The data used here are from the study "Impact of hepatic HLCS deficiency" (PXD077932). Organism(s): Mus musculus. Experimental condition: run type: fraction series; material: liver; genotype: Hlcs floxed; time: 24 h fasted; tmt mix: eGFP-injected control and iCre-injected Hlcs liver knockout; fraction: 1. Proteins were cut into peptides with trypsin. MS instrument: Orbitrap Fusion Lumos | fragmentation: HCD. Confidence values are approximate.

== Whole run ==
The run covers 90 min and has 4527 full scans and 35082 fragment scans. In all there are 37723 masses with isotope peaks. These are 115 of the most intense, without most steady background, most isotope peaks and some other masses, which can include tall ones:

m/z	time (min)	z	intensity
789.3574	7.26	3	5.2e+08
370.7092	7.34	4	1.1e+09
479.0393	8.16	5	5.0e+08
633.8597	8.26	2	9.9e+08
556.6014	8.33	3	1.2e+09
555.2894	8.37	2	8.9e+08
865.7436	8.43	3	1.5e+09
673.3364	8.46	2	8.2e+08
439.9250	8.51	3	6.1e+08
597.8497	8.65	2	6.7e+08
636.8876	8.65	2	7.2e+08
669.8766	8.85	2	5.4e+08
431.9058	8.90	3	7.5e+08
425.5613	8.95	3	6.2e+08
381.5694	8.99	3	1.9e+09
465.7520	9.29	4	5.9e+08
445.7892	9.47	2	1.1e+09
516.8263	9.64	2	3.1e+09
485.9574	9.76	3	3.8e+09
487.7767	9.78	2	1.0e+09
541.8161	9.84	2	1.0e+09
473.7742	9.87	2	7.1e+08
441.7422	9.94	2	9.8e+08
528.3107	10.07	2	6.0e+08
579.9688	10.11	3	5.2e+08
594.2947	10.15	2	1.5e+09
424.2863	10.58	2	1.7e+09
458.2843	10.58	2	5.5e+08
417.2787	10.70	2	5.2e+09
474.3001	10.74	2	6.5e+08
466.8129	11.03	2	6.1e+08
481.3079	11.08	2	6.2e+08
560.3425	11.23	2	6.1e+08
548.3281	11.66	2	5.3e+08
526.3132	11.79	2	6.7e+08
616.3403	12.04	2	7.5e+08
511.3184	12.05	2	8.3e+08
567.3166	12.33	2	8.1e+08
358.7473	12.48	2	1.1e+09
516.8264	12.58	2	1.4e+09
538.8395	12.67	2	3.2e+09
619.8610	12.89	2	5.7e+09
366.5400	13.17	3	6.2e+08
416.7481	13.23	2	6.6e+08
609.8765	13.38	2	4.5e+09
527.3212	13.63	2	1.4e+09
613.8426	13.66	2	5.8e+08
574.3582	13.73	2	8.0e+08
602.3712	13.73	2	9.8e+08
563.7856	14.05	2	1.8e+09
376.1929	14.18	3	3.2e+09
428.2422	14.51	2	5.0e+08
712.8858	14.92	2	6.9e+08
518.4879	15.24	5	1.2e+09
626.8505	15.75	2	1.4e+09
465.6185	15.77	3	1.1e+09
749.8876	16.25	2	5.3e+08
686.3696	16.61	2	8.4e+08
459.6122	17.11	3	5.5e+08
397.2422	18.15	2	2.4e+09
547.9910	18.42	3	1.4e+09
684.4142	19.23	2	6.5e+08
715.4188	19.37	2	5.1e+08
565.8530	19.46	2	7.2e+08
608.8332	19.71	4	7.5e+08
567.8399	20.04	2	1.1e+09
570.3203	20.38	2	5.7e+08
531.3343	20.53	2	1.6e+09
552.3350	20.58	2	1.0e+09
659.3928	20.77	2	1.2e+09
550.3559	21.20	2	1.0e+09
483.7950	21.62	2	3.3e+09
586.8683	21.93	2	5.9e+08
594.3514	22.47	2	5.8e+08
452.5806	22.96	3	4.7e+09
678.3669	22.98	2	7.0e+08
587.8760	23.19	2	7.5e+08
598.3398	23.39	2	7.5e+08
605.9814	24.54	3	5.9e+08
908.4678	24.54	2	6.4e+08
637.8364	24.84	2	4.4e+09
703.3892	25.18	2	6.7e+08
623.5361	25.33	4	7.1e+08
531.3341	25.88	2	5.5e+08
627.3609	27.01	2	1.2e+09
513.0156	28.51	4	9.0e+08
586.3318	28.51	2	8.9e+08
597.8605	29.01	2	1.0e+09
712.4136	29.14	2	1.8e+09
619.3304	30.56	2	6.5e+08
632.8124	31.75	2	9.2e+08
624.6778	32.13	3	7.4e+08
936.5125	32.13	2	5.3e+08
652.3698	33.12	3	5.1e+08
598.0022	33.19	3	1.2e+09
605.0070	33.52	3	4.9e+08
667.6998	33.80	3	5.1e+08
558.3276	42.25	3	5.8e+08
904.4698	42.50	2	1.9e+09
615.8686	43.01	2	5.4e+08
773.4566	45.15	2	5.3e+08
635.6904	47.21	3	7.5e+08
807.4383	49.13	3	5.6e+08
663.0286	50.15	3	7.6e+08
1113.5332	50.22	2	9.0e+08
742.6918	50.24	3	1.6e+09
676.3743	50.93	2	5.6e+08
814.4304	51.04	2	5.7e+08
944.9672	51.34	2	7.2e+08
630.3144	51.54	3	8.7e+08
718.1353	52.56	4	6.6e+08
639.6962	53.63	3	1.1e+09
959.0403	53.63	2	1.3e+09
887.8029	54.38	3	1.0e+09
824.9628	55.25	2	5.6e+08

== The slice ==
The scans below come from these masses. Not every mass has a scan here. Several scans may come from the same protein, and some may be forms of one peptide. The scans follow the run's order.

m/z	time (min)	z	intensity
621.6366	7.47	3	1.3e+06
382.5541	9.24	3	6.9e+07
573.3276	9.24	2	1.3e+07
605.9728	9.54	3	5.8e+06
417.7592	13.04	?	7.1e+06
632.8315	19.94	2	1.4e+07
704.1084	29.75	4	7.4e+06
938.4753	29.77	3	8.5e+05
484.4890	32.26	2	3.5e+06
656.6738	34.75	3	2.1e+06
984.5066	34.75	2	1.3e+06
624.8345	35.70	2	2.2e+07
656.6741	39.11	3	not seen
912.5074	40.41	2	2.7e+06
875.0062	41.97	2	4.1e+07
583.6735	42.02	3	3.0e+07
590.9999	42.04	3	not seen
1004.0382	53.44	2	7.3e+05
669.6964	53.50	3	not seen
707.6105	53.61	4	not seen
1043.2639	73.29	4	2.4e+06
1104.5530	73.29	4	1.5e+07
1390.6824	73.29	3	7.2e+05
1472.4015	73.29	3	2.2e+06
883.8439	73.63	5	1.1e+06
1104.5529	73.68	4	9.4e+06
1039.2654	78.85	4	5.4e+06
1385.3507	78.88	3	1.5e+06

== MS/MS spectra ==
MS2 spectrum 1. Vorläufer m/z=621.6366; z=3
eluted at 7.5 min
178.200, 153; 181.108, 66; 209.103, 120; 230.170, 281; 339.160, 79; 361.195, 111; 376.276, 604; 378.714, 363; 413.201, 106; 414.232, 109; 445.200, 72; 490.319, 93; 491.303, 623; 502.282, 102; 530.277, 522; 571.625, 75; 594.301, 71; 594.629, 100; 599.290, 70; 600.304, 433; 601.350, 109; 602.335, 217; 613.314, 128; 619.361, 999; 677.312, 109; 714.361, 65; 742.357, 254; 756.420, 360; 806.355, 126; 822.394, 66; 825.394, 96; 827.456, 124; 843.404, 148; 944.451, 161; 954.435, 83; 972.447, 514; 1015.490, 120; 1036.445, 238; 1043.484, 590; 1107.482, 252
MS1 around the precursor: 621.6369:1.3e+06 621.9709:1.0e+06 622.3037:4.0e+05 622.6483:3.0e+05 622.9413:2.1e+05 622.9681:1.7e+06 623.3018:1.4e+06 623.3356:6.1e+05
Annotation: internal AH-CO (181.108); internal AH (209.103); intact tag (230.170); y1 (376.276); y4++ (378.714); y5++ (414.232); y2 (491.303); a3 (502.282); b3 (530.277); precursor-CH4SO+++ (600.304); y3-H2O (601.350); y3-NH3 (602.335); b4-CH4SO (613.314); y3 (619.361); b4 (677.312); b5-CH4SO (742.357); y4 (756.420); b5 (806.355); y5 (827.456); b6-CH4SO (843.404); b7-CH4SO (972.447); b7 (1036.445); b8-CH4SO (1043.484); b8 (1107.482)
Assignment: (tmt)-GQDM(ox)ETEAHQN(deam)K(tmt)
Confidence in the match: 99%
Source protein: Transmembrane emp24 domain-containing protein 2 (Tmed2, Q9R0Q3)

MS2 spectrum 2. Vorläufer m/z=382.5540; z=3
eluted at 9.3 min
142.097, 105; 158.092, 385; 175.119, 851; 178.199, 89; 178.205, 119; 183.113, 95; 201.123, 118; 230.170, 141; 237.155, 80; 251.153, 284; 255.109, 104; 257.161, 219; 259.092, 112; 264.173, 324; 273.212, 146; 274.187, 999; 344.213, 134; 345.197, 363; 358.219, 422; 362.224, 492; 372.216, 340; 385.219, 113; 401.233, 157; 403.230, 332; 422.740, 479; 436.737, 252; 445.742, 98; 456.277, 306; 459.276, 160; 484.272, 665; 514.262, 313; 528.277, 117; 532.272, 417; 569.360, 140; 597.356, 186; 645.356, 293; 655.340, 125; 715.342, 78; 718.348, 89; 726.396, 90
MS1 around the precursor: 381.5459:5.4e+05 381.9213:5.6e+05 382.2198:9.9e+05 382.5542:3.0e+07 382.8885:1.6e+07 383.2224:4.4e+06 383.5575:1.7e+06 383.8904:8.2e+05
Annotation: y1-NH3 (158.092); y1 (175.119); intact tag (230.170); b2++ (251.153); y2-NH3 (257.161); internal EE (259.092); y2 (274.187); b1 (345.197); b4++ (372.216); y3-H2O (385.219); y6++ (401.233); y3 (403.230); b5++ (436.737); b2-NH3 (484.272); y4-H2O (514.262); internal RLEE (528.277); y4 (532.272); b3-NH3 (597.356); y5 (645.356); b4-NH3 (726.396)
Assignment: (tmt)-DRLEEVR
Confidence in the match: 99%
Source protein: Apolipoprotein E (Apoe, P08226)

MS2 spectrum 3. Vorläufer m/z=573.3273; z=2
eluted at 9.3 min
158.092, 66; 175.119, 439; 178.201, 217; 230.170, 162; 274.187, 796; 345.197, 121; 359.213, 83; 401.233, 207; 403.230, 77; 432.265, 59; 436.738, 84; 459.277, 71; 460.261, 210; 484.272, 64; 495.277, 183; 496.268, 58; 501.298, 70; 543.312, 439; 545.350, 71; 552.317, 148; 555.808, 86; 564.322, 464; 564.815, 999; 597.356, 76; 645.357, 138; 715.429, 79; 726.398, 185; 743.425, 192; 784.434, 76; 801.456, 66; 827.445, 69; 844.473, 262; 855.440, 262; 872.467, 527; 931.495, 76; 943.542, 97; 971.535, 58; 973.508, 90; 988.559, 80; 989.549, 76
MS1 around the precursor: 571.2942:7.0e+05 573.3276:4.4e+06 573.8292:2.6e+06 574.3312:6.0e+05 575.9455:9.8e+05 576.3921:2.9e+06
The same neutral mass as scan 2, at another charge and at about the same time. Recurring here: scan 2's b1, b5++, y1, y2, y3, y5 and y6++.
Annotation: y1-NH3 (158.092); y1 (175.119); intact tag (230.170); y2 (274.187); b1 (345.197); y6++ (401.233); y3 (403.230); b5++ (436.738); b2-NH3 (484.272); b2 (501.298); precursor-H2O++ (564.322); precursor-NH3++ (564.815); b3-NH3 (597.356); y5 (645.357); a4 (715.429); b4-NH3 (726.398); b4 (743.425); y6-NH3 (784.434); y6 (801.456); a5 (844.473); b5-NH3 (855.440); b5 (872.467); a6 (943.542); b6 (971.535)
Assignment: (tmt)-DRLEEVR
Confidence in the match: 98%
Source protein: Apolipoprotein E (Apoe, P08226)

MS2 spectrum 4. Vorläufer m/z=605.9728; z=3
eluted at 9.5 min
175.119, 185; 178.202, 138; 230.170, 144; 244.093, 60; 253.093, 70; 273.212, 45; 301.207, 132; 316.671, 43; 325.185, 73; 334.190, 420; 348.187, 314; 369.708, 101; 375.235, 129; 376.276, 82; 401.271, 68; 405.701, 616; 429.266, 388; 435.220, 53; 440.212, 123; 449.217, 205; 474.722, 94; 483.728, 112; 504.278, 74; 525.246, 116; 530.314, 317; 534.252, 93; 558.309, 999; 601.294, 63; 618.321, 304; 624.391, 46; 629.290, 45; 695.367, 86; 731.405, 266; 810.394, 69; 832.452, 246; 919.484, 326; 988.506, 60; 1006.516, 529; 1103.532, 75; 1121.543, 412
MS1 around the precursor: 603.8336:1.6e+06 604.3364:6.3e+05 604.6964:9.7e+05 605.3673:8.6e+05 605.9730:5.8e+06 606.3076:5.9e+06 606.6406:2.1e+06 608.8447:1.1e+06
Annotation: y1 (175.119); intact tag (230.170); internal NE (244.093); internal HD (253.093); a1 (273.212); b1 (301.207); b4++ (348.187); y3 (375.235); a2 (401.271); b5++ (405.701); b2 (429.266); b6-H2O++ (440.212); b6++ (449.217); b7-H2O++ (483.728); y4 (504.278); a3 (530.314); b8-H2O++ (534.252); b3 (558.309); y5-NH3 (601.294); y5 (618.321); b4 (695.367); y6 (731.405); b5 (810.394); y7 (832.452); y8 (919.484); y9-H2O (988.506); y9 (1006.516); y10-H2O (1103.532); y10 (1121.543)
Assignment: (tmt)-AQEHDSSTLNESIR
Confidence in the match: 99%
Source protein: Protein YIPF6 (Yipf6, Q8BR70)

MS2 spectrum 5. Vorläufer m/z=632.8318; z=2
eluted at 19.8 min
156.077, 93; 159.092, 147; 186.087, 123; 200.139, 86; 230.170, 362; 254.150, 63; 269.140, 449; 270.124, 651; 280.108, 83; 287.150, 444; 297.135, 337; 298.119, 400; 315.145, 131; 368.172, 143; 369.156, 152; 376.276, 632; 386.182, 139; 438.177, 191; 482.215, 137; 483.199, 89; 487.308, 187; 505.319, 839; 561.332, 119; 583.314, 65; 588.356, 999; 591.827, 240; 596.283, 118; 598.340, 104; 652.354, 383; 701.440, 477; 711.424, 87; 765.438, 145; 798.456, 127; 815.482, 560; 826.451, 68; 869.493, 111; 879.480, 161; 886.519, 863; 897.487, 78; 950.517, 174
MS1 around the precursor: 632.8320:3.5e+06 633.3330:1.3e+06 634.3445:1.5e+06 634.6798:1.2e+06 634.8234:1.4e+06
Annotation: imm(W) (159.092); internal AN (186.087); intact tag (230.170); a2 (287.150); b2-H2O (297.135); b2-NH3 (298.119); b2 (315.145); b3-H2O (368.172); b3-NH3 (369.156); y1 (376.276); b3 (386.182); b4-H2O (482.215); b4-NH3 (483.199); y2-H2O (487.308); y2 (505.319); y3-CH4SO (588.356); b5-NH3 (596.283); y3 (652.354); y4-CH4SO (701.440); y4 (765.438); y5-CH4SO (815.482); y5 (879.480); y6-CH4SO (886.519); y6 (950.517)
Assignment: QWANLM(ox)EK(tmt)
Confidence in the match: 99%
Source protein: Apolipoprotein E (Apoe, P08226)

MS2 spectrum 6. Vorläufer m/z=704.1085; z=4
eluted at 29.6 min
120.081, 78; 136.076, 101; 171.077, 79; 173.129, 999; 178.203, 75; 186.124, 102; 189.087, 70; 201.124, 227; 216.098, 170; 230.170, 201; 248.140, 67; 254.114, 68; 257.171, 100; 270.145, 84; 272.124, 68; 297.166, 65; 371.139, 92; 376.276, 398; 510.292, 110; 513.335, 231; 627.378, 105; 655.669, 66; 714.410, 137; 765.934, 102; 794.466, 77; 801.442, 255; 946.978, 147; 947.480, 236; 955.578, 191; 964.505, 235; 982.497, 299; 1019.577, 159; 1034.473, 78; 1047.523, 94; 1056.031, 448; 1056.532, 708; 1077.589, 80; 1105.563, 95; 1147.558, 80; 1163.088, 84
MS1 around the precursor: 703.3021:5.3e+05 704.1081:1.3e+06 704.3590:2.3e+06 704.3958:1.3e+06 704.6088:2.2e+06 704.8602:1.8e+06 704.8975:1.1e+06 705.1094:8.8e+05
Annotation: imm(F) (120.081); imm(Y) (136.076); internal ST-H2O (171.077); a2 (173.129); internal ST (189.087); b2 (201.124); internal TN (216.098); intact tag (230.170); y2++ (257.171); b3-H2O (270.145); y1 (376.276); y2 (513.335); y3 (627.378); y4 (714.410); y11++ (765.934); y5 (801.442); y14++ (946.978); y6-NH3 (947.480); y6 (964.505); y15++ (982.497); y16-NH3++ (1047.523); y16++ (1056.031); y16++ isotope (1056.532); y7 (1077.589); y17++ (1105.563)
Assignment: SLSTTNVFAC(cam)SDRPTVIYSSNHK(tmt)
Confidence in the match: 99%
Source protein: DNA damage-binding protein 1 (Ddb1, Q3U1J4)

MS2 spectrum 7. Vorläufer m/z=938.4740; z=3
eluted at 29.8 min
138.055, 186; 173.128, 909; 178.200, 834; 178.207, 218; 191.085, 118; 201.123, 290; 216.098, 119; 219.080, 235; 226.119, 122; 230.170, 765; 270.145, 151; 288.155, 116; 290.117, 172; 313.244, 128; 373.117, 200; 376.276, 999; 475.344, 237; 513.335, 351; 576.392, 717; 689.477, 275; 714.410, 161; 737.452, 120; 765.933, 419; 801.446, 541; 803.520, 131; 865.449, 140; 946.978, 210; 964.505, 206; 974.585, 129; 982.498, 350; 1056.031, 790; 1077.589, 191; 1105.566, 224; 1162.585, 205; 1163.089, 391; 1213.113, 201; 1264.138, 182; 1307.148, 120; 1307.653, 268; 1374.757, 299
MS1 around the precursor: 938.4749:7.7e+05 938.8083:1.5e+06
Same neutral mass as scan 6, at another charge and at about the same time. Recurring here: that scan's y5, y6, y7, y11++, y14++, y15++, y16++ and y17++.
Annotation: a2 (173.128); b2 (201.123); internal TN (216.098); intact tag (230.170); b3-H2O (270.145); b3 (288.155); y1 (376.276); y2 (513.335); y4 (714.410); y11++ (765.933); y5 (801.446); y14++ (946.978); y6 (964.505); y15++ (982.498); y16++ (1056.031); y7 (1077.589); y17++ (1105.566); y18++ (1162.585); y18++ isotope (1163.089); y19++ (1213.113); y21++ (1307.148); y21++ isotope (1307.653); y10 (1374.757)
Assignment: SLSTTNVFAC(cam)SDRPTVIYSSNHK(tmt)
Confidence in the match: 99%
Source protein: DNA damage-binding protein 1 (Ddb1, Q3U1J4)

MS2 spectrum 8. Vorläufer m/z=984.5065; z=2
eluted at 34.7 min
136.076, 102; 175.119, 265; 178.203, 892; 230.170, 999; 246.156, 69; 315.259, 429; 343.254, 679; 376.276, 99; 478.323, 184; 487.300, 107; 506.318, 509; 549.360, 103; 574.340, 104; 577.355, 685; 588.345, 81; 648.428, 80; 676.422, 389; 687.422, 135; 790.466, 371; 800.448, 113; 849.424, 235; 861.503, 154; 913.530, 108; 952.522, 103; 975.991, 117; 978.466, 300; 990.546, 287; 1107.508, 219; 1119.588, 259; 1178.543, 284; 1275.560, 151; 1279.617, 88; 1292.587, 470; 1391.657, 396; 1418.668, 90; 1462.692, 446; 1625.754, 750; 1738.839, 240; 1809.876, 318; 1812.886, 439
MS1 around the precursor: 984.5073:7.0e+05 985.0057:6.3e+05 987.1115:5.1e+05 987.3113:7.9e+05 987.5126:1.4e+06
Annotation: imm(Y) (136.076); y1 (175.119); intact tag (230.170); y2 (246.156); a1 (315.259); b1 (343.254); a2 (478.323); y4 (487.300); b2 (506.318); a3 (549.360); b3 (577.355); y5 (588.345); a4 (648.428); b4 (676.422); b5 (790.466); y7 (849.424); b6 (861.503); precursor-NH3++ (975.991); y8 (978.466); b7 (990.546); y9 (1107.508); b8 (1119.588); y10 (1178.543); y11-NH3 (1275.560); b9 (1279.617); y11 (1292.587); y12 (1391.657); y13 (1462.692); y14 (1625.754)
Assignment: (tmt)-LYAVNAEEC(cam)TTLQAR
Confidence in the match: 99%
Source protein: Enoyl-CoA delta isomerase 2 (Eci2, Q9WUR2)

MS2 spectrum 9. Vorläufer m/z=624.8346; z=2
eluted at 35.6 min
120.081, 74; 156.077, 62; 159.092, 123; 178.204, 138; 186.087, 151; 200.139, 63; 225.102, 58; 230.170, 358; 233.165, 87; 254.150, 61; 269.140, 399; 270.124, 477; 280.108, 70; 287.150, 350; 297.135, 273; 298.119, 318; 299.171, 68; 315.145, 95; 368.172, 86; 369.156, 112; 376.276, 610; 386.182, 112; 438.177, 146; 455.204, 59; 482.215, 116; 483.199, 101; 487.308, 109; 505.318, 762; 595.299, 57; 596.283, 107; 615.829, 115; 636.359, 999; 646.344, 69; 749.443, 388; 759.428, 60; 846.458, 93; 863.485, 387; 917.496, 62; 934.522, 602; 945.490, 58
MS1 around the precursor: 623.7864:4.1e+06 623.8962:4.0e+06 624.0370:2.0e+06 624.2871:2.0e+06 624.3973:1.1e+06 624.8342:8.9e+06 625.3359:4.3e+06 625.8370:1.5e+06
Against scan 5, the neutral mass is about 15.99 Da lighter. Recurring here: that scan's b2, b3, y1 and y2. Shifted by that mass: that scan's y3 to 636.359, y4 to 749.443, y5 to 863.485, y6 to 934.522.
Annotation: imm(W) (159.092); internal AN (186.087); intact tag (230.170); a2 (287.150); b2-H2O (297.135); b2-NH3 (298.119); internal ANL (299.171); b2 (315.145); b3-H2O (368.172); b3-NH3 (369.156); y1 (376.276); b3 (386.182); b4-H2O (482.215); b4-NH3 (483.199); y2-H2O (487.308); y2 (505.318); b5-H2O (595.299); b5-NH3 (596.283); precursor-H2O++ (615.829); y3 (636.359); y4 (749.443); y5-NH3 (846.458); y5 (863.485); y6-NH3 (917.496); y6 (934.522)
Assignment: QWANLMEK(tmt)
Confidence in the match: 99%
Source protein: Apolipoprotein E (Apoe, P08226)

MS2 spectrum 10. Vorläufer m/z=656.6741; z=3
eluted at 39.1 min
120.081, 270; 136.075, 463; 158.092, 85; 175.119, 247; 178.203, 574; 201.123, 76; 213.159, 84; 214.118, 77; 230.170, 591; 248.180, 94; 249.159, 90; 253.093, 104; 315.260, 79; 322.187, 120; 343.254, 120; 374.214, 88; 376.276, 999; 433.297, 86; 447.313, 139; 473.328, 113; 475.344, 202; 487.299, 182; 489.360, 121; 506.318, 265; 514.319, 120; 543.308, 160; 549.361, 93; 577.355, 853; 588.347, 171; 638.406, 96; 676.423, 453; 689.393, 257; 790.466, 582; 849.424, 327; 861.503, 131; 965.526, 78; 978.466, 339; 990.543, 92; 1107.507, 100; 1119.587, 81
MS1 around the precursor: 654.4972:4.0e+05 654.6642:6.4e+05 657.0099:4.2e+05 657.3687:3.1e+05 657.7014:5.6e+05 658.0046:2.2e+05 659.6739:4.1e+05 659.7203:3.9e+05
Same neutral mass as scan 8, in a different charge state, but 4 min later. Shared peaks include scan 8's b7, b8, y1, y4, y5, y7, y8 and y9.
Annotation: imm(Y) (136.075); y1-NH3 (158.092); y1 (175.119); internal VN (214.118); intact tag (230.170); a1 (315.260); b1 (343.254); y3 (374.214); y4 (487.299); b2 (506.318); a3 (549.361); b3 (577.355); y5 (588.347); b4 (676.423); y6 (689.393); b5 (790.466); y7 (849.424); b6 (861.503); y8 (978.466); b7 (990.543); y9 (1107.507); b8 (1119.587)
Assignment: (tmt)-LYAVNAEEC(cam)TTLQAR
Confidence in the match: 99%
Source protein: Enoyl-CoA delta isomerase 2 (Eci2, Q9WUR2)

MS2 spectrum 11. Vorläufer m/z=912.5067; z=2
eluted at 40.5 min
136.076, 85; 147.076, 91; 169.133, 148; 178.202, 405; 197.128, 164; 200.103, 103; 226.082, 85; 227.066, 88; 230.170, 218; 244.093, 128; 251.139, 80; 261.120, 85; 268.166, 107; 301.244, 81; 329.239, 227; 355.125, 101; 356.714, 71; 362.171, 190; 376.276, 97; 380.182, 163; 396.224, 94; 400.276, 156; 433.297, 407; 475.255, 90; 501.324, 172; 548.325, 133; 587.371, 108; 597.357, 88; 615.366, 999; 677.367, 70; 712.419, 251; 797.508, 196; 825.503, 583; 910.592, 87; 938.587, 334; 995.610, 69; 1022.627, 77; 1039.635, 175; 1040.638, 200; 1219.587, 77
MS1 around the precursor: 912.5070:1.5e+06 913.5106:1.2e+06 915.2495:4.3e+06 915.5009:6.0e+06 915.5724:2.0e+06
Annotation: y1 (147.076); internal PV-CO (169.133); internal PV (197.128); internal AQ (200.103); intact tag (230.170); y2-NH3 (244.093); y2 (261.120); internal PVA (268.166); a1 (301.244); b1 (329.239); internal PVAQ (396.224); b2 (400.276); b3 (501.324); a4 (587.371); b4-H2O (597.357); b4 (615.366); b5 (712.419); a6 (797.508); b6 (825.503); a7 (910.592); b7 (938.587); b8 (1039.635); b8 isotope (1040.638)
Assignment: (tmt)-VATNPIITPVAQENQ
Confidence in the match: 99%
Source protein: Apolipoprotein E (Apoe, P08226)

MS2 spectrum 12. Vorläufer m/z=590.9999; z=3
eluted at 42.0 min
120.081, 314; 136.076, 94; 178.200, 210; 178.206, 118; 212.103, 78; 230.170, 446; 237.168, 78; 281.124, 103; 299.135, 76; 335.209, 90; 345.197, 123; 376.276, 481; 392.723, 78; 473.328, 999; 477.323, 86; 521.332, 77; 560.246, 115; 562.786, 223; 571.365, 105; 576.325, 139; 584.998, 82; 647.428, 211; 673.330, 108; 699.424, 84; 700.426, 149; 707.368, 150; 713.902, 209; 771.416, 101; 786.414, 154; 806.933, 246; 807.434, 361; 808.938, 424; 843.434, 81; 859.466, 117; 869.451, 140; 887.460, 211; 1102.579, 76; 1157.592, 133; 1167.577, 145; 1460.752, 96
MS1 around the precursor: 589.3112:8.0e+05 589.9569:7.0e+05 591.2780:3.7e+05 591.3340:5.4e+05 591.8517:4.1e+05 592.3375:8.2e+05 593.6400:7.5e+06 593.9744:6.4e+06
Annotation: intact tag (230.170); b1 (345.197); y1 (376.276); y5++ (392.723); y2 (477.323); b3 (571.365); precursor-H2O+++ (584.998); y4 (647.428); y11++ (713.902)
Assignment: (tmt)-DILVTSEDGITK(tmt), carrying a sodium ion in place of a proton (+21.982 Da) at an undetermined site
Confidence in the match: 90%
Source protein: Enoyl-CoA delta isomerase 2 (Eci2, Q9WUR2) (or a close relative)

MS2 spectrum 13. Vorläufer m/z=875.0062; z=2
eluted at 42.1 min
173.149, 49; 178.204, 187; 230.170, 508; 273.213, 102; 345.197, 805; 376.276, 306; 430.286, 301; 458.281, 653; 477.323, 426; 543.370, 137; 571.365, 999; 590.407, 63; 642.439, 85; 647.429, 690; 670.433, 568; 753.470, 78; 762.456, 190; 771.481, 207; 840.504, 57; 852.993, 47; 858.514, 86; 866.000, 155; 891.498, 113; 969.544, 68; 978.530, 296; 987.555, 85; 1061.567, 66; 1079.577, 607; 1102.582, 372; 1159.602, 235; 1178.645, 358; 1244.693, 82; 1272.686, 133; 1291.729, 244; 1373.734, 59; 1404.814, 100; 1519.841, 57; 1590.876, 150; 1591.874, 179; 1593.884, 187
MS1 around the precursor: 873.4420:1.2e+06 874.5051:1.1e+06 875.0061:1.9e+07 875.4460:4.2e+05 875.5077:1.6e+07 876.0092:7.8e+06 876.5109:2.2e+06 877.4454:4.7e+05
Relative to scan 12, this peptide measures about 21.98 Da lighter. Shared peaks include scan 12's b1, b3, y1, y2 and y4.
Annotation: intact tag (230.170); b1 (345.197); y1 (376.276); a2 (430.286); b2 (458.281); y2 (477.323); a3 (543.370); b3 (571.365); y3 (590.407); a4 (642.439); y4 (647.429); b4 (670.433); b5-H2O (753.470); y5 (762.456); b5 (771.481); b6-H2O (840.504); b6 (858.514); precursor-H2O++ (866.000); y6 (891.498); b7-H2O (969.544); y7 (978.530); b7 (987.555); y8-H2O (1061.567); y8 (1079.577); b8 (1102.582); b9 (1159.602); y9 (1178.645); a10 (1244.693); b10 (1272.686); y10 (1291.729); b11 (1373.734); y11 (1404.814)
Assignment: (tmt)-DILVTSEDGITK(tmt)
Confidence in the match: 99%
Source protein: Enoyl-CoA delta isomerase 2 (Eci2, Q9WUR2) (or a close relative)

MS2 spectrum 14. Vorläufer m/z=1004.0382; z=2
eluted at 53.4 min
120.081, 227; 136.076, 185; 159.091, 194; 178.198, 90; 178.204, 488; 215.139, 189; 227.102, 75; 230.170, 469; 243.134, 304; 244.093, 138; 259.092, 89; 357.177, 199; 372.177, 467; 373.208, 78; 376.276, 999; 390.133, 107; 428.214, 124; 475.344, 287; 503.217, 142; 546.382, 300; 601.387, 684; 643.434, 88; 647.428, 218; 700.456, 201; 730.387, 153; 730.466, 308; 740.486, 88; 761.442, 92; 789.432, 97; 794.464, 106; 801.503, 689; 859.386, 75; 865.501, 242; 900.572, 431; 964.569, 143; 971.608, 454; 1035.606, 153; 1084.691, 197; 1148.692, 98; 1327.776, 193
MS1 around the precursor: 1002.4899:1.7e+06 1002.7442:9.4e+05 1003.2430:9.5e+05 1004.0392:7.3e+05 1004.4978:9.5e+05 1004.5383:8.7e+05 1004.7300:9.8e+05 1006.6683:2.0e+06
Annotation: a2 (215.139); intact tag (230.170); b2 (243.134); internal INE (357.177); b3 (372.177); y1 (376.276); internal EEM (390.133); internal NELA (428.214); y2 (475.344); b4 (503.217); y3 (546.382); y4 (647.428); y5-CH4SO (730.466); y5 (794.464); y6-CH4SO (801.503); b7 (859.386); y6 (865.501); y7-CH4SO (900.572); y7 (964.569); y8-CH4SO (971.608); y8 (1035.606); y9-CH4SO (1084.691); y9 (1148.692); y11-CH4SO (1327.776)
Assignment: LEEMINELAVAM(ox)TAVK(tmt)
Confidence in the match: 99%
Source protein: Transmembrane emp24 domain-containing protein 2 (Tmed2, Q9R0Q3)

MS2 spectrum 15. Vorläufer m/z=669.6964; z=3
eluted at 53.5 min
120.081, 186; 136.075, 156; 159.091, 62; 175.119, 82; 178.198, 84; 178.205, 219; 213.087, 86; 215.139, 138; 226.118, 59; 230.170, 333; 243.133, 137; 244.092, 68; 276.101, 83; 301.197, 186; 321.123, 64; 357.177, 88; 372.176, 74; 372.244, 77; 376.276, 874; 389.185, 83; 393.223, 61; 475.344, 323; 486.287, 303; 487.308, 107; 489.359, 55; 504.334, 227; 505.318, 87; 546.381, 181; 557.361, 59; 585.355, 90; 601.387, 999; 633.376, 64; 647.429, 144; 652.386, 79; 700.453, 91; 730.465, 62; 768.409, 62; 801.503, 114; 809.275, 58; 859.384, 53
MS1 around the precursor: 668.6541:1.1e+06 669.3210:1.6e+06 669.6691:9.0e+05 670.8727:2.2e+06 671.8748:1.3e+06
Same neutral mass as scan 14, in a different charge state and at about the same time. The peaks in common include scan 14's b2, b3, b7, y1, y2, y3 and y4.
Annotation: a2 (215.139); intact tag (230.170); b2 (243.133); internal INE (357.177); b3 (372.176); y1 (376.276); internal AVAM(ox) (389.185); y2 (475.344); y3 (546.381); y4 (647.429); y5-CH4SO (730.465); y6-CH4SO (801.503); b7 (859.384)
Assignment: LEEMINELAVAM(ox)TAVK(tmt)
Confidence in the match: 85%
Source protein: Transmembrane emp24 domain-containing protein 2 (Tmed2, Q9R0Q3)

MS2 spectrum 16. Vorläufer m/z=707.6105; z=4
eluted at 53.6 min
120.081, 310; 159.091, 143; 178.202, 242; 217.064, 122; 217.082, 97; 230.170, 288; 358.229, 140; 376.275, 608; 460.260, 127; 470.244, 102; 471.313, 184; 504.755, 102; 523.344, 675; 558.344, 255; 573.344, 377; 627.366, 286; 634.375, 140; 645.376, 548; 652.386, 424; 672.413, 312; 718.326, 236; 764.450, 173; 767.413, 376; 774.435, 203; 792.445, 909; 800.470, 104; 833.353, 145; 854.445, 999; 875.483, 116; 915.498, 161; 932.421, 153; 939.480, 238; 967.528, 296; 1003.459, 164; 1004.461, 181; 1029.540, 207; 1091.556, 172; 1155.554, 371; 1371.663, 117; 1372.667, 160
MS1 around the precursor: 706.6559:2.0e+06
Annotation: imm(W) (159.091); intact tag (230.170); b2 (460.260); b3 (573.344); b4 (672.413); y5 (718.326); b5 (800.470); y6 (833.353); b6 (915.498); y7 (932.421); y8 (1003.459); y8 isotope (1004.461); b7 (1029.540); y10-H2O (1155.554); y12 (1371.663); y12 isotope (1372.667)
Assignment: (tmt)-ETLVQDNIQWPTGLAVDYHNER
Confidence in the match: 99%
Source protein: Prolow-density lipoprotein receptor-related protein 1 (Lrp1, Q91ZX7)

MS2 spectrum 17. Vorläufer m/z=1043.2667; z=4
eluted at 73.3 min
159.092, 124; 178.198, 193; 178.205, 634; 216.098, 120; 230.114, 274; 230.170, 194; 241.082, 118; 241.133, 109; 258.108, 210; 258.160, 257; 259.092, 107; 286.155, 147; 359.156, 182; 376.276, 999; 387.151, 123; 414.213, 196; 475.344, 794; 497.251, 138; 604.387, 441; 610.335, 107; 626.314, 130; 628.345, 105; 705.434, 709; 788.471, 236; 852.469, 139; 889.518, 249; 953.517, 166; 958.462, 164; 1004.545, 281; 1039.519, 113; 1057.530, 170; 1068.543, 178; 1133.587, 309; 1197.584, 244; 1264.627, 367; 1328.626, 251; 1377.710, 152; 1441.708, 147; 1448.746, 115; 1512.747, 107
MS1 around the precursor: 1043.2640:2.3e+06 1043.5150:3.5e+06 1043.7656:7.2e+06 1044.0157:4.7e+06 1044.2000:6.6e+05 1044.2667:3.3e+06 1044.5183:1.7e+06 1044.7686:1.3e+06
Annotation: imm(W) (159.092); internal QS (216.098); internal QT (230.114); intact tag (230.170); internal EE-H2O (241.082); internal QE (258.108); a2 (258.160); internal EE (259.092); b2 (286.155); internal TQE (359.156); y1 (376.276); internal QEE (387.151); b3 (414.213); y2 (475.344); b4-H2O (497.251); y3 (604.387); b5-H2O (610.335); b5 (628.345); y4 (705.434); y5-CH4SO (788.471); y5 (852.469); y6-CH4SO (889.518); y6 (953.517); b8 (958.462); y7-CH4SO (1004.545); b9-H2O (1039.519); b9 (1057.530); y7 (1068.543); y8-CH4SO (1133.587); y8 (1197.584); y9-CH4SO (1264.627); y9 (1328.626); y10-CH4SO (1377.710); y10 (1441.708); y11-CH4SO (1448.746); y11 (1512.747)
Assignment: WVQTLSDQVQEELQSSQVTQELTALMEDTM(ox)TEVK(tmt)
Confidence in the match: 90%
Source protein: Apolipoprotein E (Apoe, P08226)

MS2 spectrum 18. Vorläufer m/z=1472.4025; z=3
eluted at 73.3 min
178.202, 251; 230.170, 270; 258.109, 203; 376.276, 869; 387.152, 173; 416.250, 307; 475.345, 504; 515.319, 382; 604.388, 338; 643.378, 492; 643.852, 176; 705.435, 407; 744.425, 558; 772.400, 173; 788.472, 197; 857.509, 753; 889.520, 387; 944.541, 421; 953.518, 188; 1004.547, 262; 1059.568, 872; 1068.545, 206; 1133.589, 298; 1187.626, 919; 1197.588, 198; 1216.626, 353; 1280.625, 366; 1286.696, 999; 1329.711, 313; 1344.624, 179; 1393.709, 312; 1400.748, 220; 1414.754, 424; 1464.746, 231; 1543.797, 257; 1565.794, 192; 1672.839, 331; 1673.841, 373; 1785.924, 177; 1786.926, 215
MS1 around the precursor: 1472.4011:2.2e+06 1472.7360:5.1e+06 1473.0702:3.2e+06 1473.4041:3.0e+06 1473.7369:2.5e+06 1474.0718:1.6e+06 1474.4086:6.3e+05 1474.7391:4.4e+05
Relative to scan 17, this peptide measures about 245.15 Da heavier. The peaks in common include scan 17's y1, y2, y3, y4, y6, y7 and y8.
Annotation: intact tag (230.170); internal QE (258.109); y1 (376.276); internal QEE (387.152); b1 (416.250); y2 (475.345); b2 (515.319); y3 (604.388); b3 (643.378); y4 (705.435); b4 (744.425); y5-CH4SO (788.472); b5 (857.509); y6-CH4SO (889.520); b6 (944.541); y6 (953.518); y7-CH4SO (1004.547); b7 (1059.568); y7 (1068.545); y8-CH4SO (1133.589); b8 (1187.626); y8 (1197.588); y9-CH4SO (1280.625); b9 (1286.696); y9 (1344.624); y10-CH4SO (1393.709); b10 (1414.754); y11-CH4SO (1464.746); b11 (1543.797); y12-CH4SO (1565.794); b12 (1672.839); b12 isotope (1673.841); b13 (1785.924); b13 isotope (1786.926)
Assignment: (tmt)-WVQTLSDQVQEELQSSQVTQELTALM(ox)EDTM(ox)TEVK(tmt)
Confidence in the match: 99%
Source protein: Apolipoprotein E (Apoe, P08226)

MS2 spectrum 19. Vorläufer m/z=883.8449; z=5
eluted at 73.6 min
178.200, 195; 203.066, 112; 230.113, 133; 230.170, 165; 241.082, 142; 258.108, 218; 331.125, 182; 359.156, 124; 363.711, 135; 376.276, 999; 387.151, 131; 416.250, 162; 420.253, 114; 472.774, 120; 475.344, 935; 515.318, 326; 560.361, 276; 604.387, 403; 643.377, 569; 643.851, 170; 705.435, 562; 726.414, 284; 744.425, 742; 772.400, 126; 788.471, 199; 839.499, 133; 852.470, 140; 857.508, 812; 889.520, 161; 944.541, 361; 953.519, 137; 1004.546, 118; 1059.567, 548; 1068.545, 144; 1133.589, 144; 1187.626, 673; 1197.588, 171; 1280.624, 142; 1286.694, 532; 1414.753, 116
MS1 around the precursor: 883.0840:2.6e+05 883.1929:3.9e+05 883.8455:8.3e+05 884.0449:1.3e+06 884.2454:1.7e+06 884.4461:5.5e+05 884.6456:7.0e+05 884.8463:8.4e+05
The same neutral mass as scan 18, at another charge and at about the same time. Shared peaks include that scan's b10, y1, y2, y3, y4, y6, y7 and y8.
Annotation: internal SD (203.066); internal QT (230.113); intact tag (230.170); internal QE (258.108); internal SDQ (331.125); internal TQE (359.156); y1 (376.276); internal QEE (387.151); b1 (416.250); y2 (475.344); b2 (515.318); y3 (604.387); b3 (643.377); y4 (705.435); b4-H2O (726.414); b4 (744.425); y5-CH4SO (788.471); b5-H2O (839.499); y5 (852.470); b5 (857.508); y6-CH4SO (889.520); b6 (944.541); y6 (953.519); y7-CH4SO (1004.546); b7 (1059.567); y7 (1068.545); y8-CH4SO (1133.589); b8 (1187.626); y8 (1197.588); y9-CH4SO (1280.624); b9 (1286.694); b10 (1414.753)
Assignment: (tmt)-WVQTLSDQVQEELQSSQVTQELTALM(ox)EDTM(ox)TEVK(tmt)
Confidence in the match: 99%
Source protein: Apolipoprotein E (Apoe, P08226)

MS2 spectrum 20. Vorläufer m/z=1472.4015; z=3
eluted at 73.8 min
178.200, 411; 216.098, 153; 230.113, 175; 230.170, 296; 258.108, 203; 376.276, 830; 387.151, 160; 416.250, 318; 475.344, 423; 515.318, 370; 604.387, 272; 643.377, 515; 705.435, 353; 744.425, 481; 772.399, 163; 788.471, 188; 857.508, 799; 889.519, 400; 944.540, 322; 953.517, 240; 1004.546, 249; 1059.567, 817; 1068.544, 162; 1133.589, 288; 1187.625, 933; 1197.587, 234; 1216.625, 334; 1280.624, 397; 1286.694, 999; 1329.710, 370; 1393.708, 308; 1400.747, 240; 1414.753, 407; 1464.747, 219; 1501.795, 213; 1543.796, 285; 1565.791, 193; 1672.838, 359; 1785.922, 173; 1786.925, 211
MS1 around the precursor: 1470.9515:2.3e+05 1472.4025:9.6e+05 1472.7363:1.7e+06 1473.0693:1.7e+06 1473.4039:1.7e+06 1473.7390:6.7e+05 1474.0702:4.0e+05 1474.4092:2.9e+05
Same precursor as scan 18 and at about the same time. Shared peaks include that scan's b13, y1, y2, y3, y4, y6, y7 and y8.
Annotation: internal QS (216.098); internal QT (230.113); intact tag (230.170); internal QE (258.108); y1 (376.276); internal QEE (387.151); b1 (416.250); y2 (475.344); b2 (515.318); y3 (604.387); b3 (643.377); y4 (705.435); b4 (744.425); y5-CH4SO (788.471); b5 (857.508); y6-CH4SO (889.519); b6 (944.540); y6 (953.517); y7-CH4SO (1004.546); b7 (1059.567); y7 (1068.544); y8-CH4SO (1133.589); b8 (1187.625); y8 (1197.587); y9-CH4SO (1280.624); b9 (1286.694); y10-CH4SO (1393.708); b10 (1414.753); y11-CH4SO (1464.747); b11 (1543.796); y12-CH4SO (1565.791); b12 (1672.838); b13 (1785.922); b13 isotope (1786.925)
Assignment: (tmt)-WVQTLSDQVQEELQSSQVTQELTALM(ox)EDTM(ox)TEVK(tmt)
Confidence in the match: 99%
Source protein: Apolipoprotein E (Apoe, P08226)

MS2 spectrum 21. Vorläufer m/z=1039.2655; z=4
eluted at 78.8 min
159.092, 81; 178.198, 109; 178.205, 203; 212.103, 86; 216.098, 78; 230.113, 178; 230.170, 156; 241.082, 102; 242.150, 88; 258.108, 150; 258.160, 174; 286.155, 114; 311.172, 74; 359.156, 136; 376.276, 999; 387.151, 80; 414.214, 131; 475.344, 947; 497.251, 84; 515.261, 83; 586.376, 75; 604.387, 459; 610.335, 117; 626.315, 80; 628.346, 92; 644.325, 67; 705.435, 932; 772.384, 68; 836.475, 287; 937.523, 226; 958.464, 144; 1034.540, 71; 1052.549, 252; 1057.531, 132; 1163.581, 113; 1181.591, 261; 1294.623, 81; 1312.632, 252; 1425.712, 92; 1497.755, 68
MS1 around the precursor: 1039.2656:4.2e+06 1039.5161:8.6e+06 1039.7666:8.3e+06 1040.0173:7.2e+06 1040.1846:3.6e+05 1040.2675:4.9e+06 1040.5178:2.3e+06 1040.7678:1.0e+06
Relative to scan 17, this peptide measures about 16.00 Da lighter. The peaks in common include scan 17's b3, b5, b8, b9, y1, y2, y3 and y4. Moved by the same mass: scan 17's y5 to 836.475, y6 to 937.523, y7 to 1052.549, y8 to 1181.591, y9 to 1312.632.
Annotation: imm(W) (159.092); internal QT-H2O (212.103); internal QS (216.098); internal QT (230.113); intact tag (230.170); internal LQ (242.150); internal QE (258.108); a2 (258.160); b2 (286.155); internal TQE (359.156); y1 (376.276); internal QEE (387.151); b3 (414.214); y2 (475.344); b4-H2O (497.251); b4 (515.261); y3-H2O (586.376); y3 (604.387); b5-H2O (610.335); b5 (628.346); y4 (705.435); y5 (836.475); y6 (937.523); b8 (958.464); y7-H2O (1034.540); y7 (1052.549); b9 (1057.531); y8-H2O (1163.581); y8 (1181.591); y9-H2O (1294.623); y9 (1312.632); y10 (1425.712)
Assignment: WVQTLSDQVQEELQSSQVTQELTALMEDTMTEVK(tmt)
Confidence in the match: 90%
Source protein: Apolipoprotein E (Apoe, P08226)

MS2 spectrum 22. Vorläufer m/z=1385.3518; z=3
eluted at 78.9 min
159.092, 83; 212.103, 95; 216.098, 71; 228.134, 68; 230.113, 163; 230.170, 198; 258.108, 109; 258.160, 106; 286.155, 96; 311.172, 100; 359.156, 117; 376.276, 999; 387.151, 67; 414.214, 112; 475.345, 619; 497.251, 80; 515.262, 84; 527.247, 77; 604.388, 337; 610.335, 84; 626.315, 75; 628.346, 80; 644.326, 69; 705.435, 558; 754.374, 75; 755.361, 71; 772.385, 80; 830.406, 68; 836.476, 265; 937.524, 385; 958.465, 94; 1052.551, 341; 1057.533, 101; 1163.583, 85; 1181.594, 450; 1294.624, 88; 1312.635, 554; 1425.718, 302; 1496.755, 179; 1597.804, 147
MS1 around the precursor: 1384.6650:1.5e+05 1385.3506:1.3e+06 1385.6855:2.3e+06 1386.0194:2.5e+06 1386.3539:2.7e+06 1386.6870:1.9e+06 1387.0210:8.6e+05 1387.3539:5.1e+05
The same neutral mass as scan 21, at another charge and at about the same time. Shared peaks include that scan's y3, y4, y5, y6, y7, y8, y9 and y10.
Annotation: imm(W) (159.092); internal QT-H2O (212.103); internal QS (216.098); internal VQ (228.134); internal QT (230.113); intact tag (230.170); internal QE (258.108); a2 (258.160); b2 (286.155); internal TQE (359.156); y1 (376.276); internal QEE (387.151); b3 (414.214); y2 (475.345); b4-H2O (497.251); b4 (515.262); y3 (604.388); b5-H2O (610.335); b5 (628.346); y4 (705.435); b7 (830.406); y5 (836.476); y6 (937.524); b8 (958.465); y7 (1052.551); b9 (1057.533); y8-H2O (1163.583); y8 (1181.594); y9-H2O (1294.624); y9 (1312.635); y10 (1425.718); y11 (1496.755); y12 (1597.804)
Assignment: WVQTLSDQVQEELQSSQVTQELTALMEDTMTEVK(tmt)
Confidence in the match: 99%
Source protein: Apolipoprotein E (Apoe, P08226)

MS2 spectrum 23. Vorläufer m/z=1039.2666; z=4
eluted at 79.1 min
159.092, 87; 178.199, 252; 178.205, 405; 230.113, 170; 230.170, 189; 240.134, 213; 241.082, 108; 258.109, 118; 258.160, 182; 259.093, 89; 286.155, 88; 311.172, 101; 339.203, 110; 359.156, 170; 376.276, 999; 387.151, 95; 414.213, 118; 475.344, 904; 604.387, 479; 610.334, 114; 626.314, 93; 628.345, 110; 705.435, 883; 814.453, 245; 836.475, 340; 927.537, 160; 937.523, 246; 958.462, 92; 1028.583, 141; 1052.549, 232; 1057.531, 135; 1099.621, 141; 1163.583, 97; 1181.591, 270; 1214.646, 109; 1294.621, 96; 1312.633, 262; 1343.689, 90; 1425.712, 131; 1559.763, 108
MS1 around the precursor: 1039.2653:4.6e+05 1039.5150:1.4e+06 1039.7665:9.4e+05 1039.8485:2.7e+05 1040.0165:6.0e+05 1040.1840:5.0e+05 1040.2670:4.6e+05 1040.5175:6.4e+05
The same neutral mass as scan 22, at another charge and at about the same time. The peaks in common include scan 22's y3, y4, y5, y6, y7, y8, y9 and y10.
Annotation: imm(W) (159.092); internal QT (230.113); intact tag (230.170); internal EE-H2O (241.082); internal QE (258.109); a2 (258.160); internal EE (259.093); b2 (286.155); internal TQE (359.156); y1 (376.276); internal QEE (387.151); b3 (414.213); y2 (475.344); y3 (604.387); b5-H2O (610.334); b5 (628.345); y4 (705.435); y5 (836.475); y6 (937.523); b8 (958.462); y7 (1052.549); b9 (1057.531); y8-H2O (1163.583); y8 (1181.591); y9-H2O (1294.621); y9 (1312.633); y10 (1425.712)
Assignment: WVQTLSDQVQEELQSSQVTQELTALMEDTMTEVK(tmt)
Confidence in the match: 90%
Source protein: Apolipoprotein E (Apoe, P08226)

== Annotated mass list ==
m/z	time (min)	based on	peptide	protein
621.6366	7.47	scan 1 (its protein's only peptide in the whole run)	(tmt)-GQDM(ox)ETEAHQN(deam)K(tmt)	Tmed2 (rests on one peptide)
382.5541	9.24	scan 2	(tmt)-DRLEEVR	Apoe
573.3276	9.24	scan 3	(tmt)-DRLEEVR	Apoe
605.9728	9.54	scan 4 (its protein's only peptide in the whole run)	(tmt)-AQEHDSSTLNESIR	Yipf6 (rests on one peptide)
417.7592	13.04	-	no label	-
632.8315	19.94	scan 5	QWANLM(ox)EK(tmt)	Apoe
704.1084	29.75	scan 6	SLSTTNVFAC(cam)SDRPTVIYSSNHK(tmt)	Ddb1
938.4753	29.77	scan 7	SLSTTNVFAC(cam)SDRPTVIYSSNHK(tmt)	Ddb1
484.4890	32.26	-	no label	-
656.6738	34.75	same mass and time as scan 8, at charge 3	(tmt)-LYAVNAEEC(cam)TTLQAR	Eci2
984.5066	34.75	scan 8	(tmt)-LYAVNAEEC(cam)TTLQAR	Eci2
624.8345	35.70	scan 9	QWANLMEK(tmt)	Apoe
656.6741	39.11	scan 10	(tmt)-LYAVNAEEC(cam)TTLQAR	Eci2
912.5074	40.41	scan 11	(tmt)-VATNPIITPVAQENQ	Apoe
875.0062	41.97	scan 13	(tmt)-DILVTSEDGITK(tmt)	Eci2 (or a close relative)
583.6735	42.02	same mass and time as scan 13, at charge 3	(tmt)-DILVTSEDGITK(tmt)	Eci2 (or a close relative)
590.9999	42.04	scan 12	(tmt)-DILVTSEDGITK(tmt) plus a sodium ion in place of a proton (+21.982 Da), site not determined	Eci2 (or a close relative)
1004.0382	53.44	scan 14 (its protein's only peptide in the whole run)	LEEMINELAVAM(ox)TAVK(tmt)	Tmed2 (rests on one peptide)
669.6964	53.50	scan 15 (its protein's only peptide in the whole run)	LEEMINELAVAM(ox)TAVK(tmt)	Tmed2 (rests on one peptide)
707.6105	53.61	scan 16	(tmt)-ETLVQDNIQWPTGLAVDYHNER	Lrp1
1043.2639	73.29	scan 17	WVQTLSDQVQEELQSSQVTQELTALMEDTM(ox)TEVK(tmt)	Apoe
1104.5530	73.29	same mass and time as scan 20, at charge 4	(tmt)-WVQTLSDQVQEELQSSQVTQELTALM(ox)EDTM(ox)TEVK(tmt)	Apoe
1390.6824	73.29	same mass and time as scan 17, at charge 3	WVQTLSDQVQEELQSSQVTQELTALMEDTM(ox)TEVK(tmt)	Apoe
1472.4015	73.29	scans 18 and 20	(tmt)-WVQTLSDQVQEELQSSQVTQELTALM(ox)EDTM(ox)TEVK(tmt)	Apoe
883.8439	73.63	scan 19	(tmt)-WVQTLSDQVQEELQSSQVTQELTALM(ox)EDTM(ox)TEVK(tmt)	Apoe
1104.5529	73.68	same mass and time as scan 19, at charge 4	(tmt)-WVQTLSDQVQEELQSSQVTQELTALM(ox)EDTM(ox)TEVK(tmt)	Apoe
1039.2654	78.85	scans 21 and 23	WVQTLSDQVQEELQSSQVTQELTALMEDTMTEVK(tmt)	Apoe
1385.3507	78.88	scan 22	WVQTLSDQVQEELQSSQVTQELTALMEDTMTEVK(tmt)	Apoe

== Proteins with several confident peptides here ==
- Scans 1, 14 and 15: 2 peptides of Transmembrane emp24 domain-containing protein 2 (Tmed2, Q9R0Q3). These scans cover residues 118-145 of its 201 residues.
- Scans 2, 3, 5, 9, 11, 17, 18, 19, 20, 21, 22 and 23: 4 peptides of Apolipoprotein E (Apoe, P08226). These scans cover residues 49-82, 237-243, 285-292 and 297-311 of its 311 residues.
- Scans 8, 10, 12 and 13: 2 peptides of Enoyl-CoA delta isomerase 2 (Eci2, Q9WUR2). These scans cover residues 139-150 and 357-371 of its 391 residues. 1 of the peptides could also come from a close relative.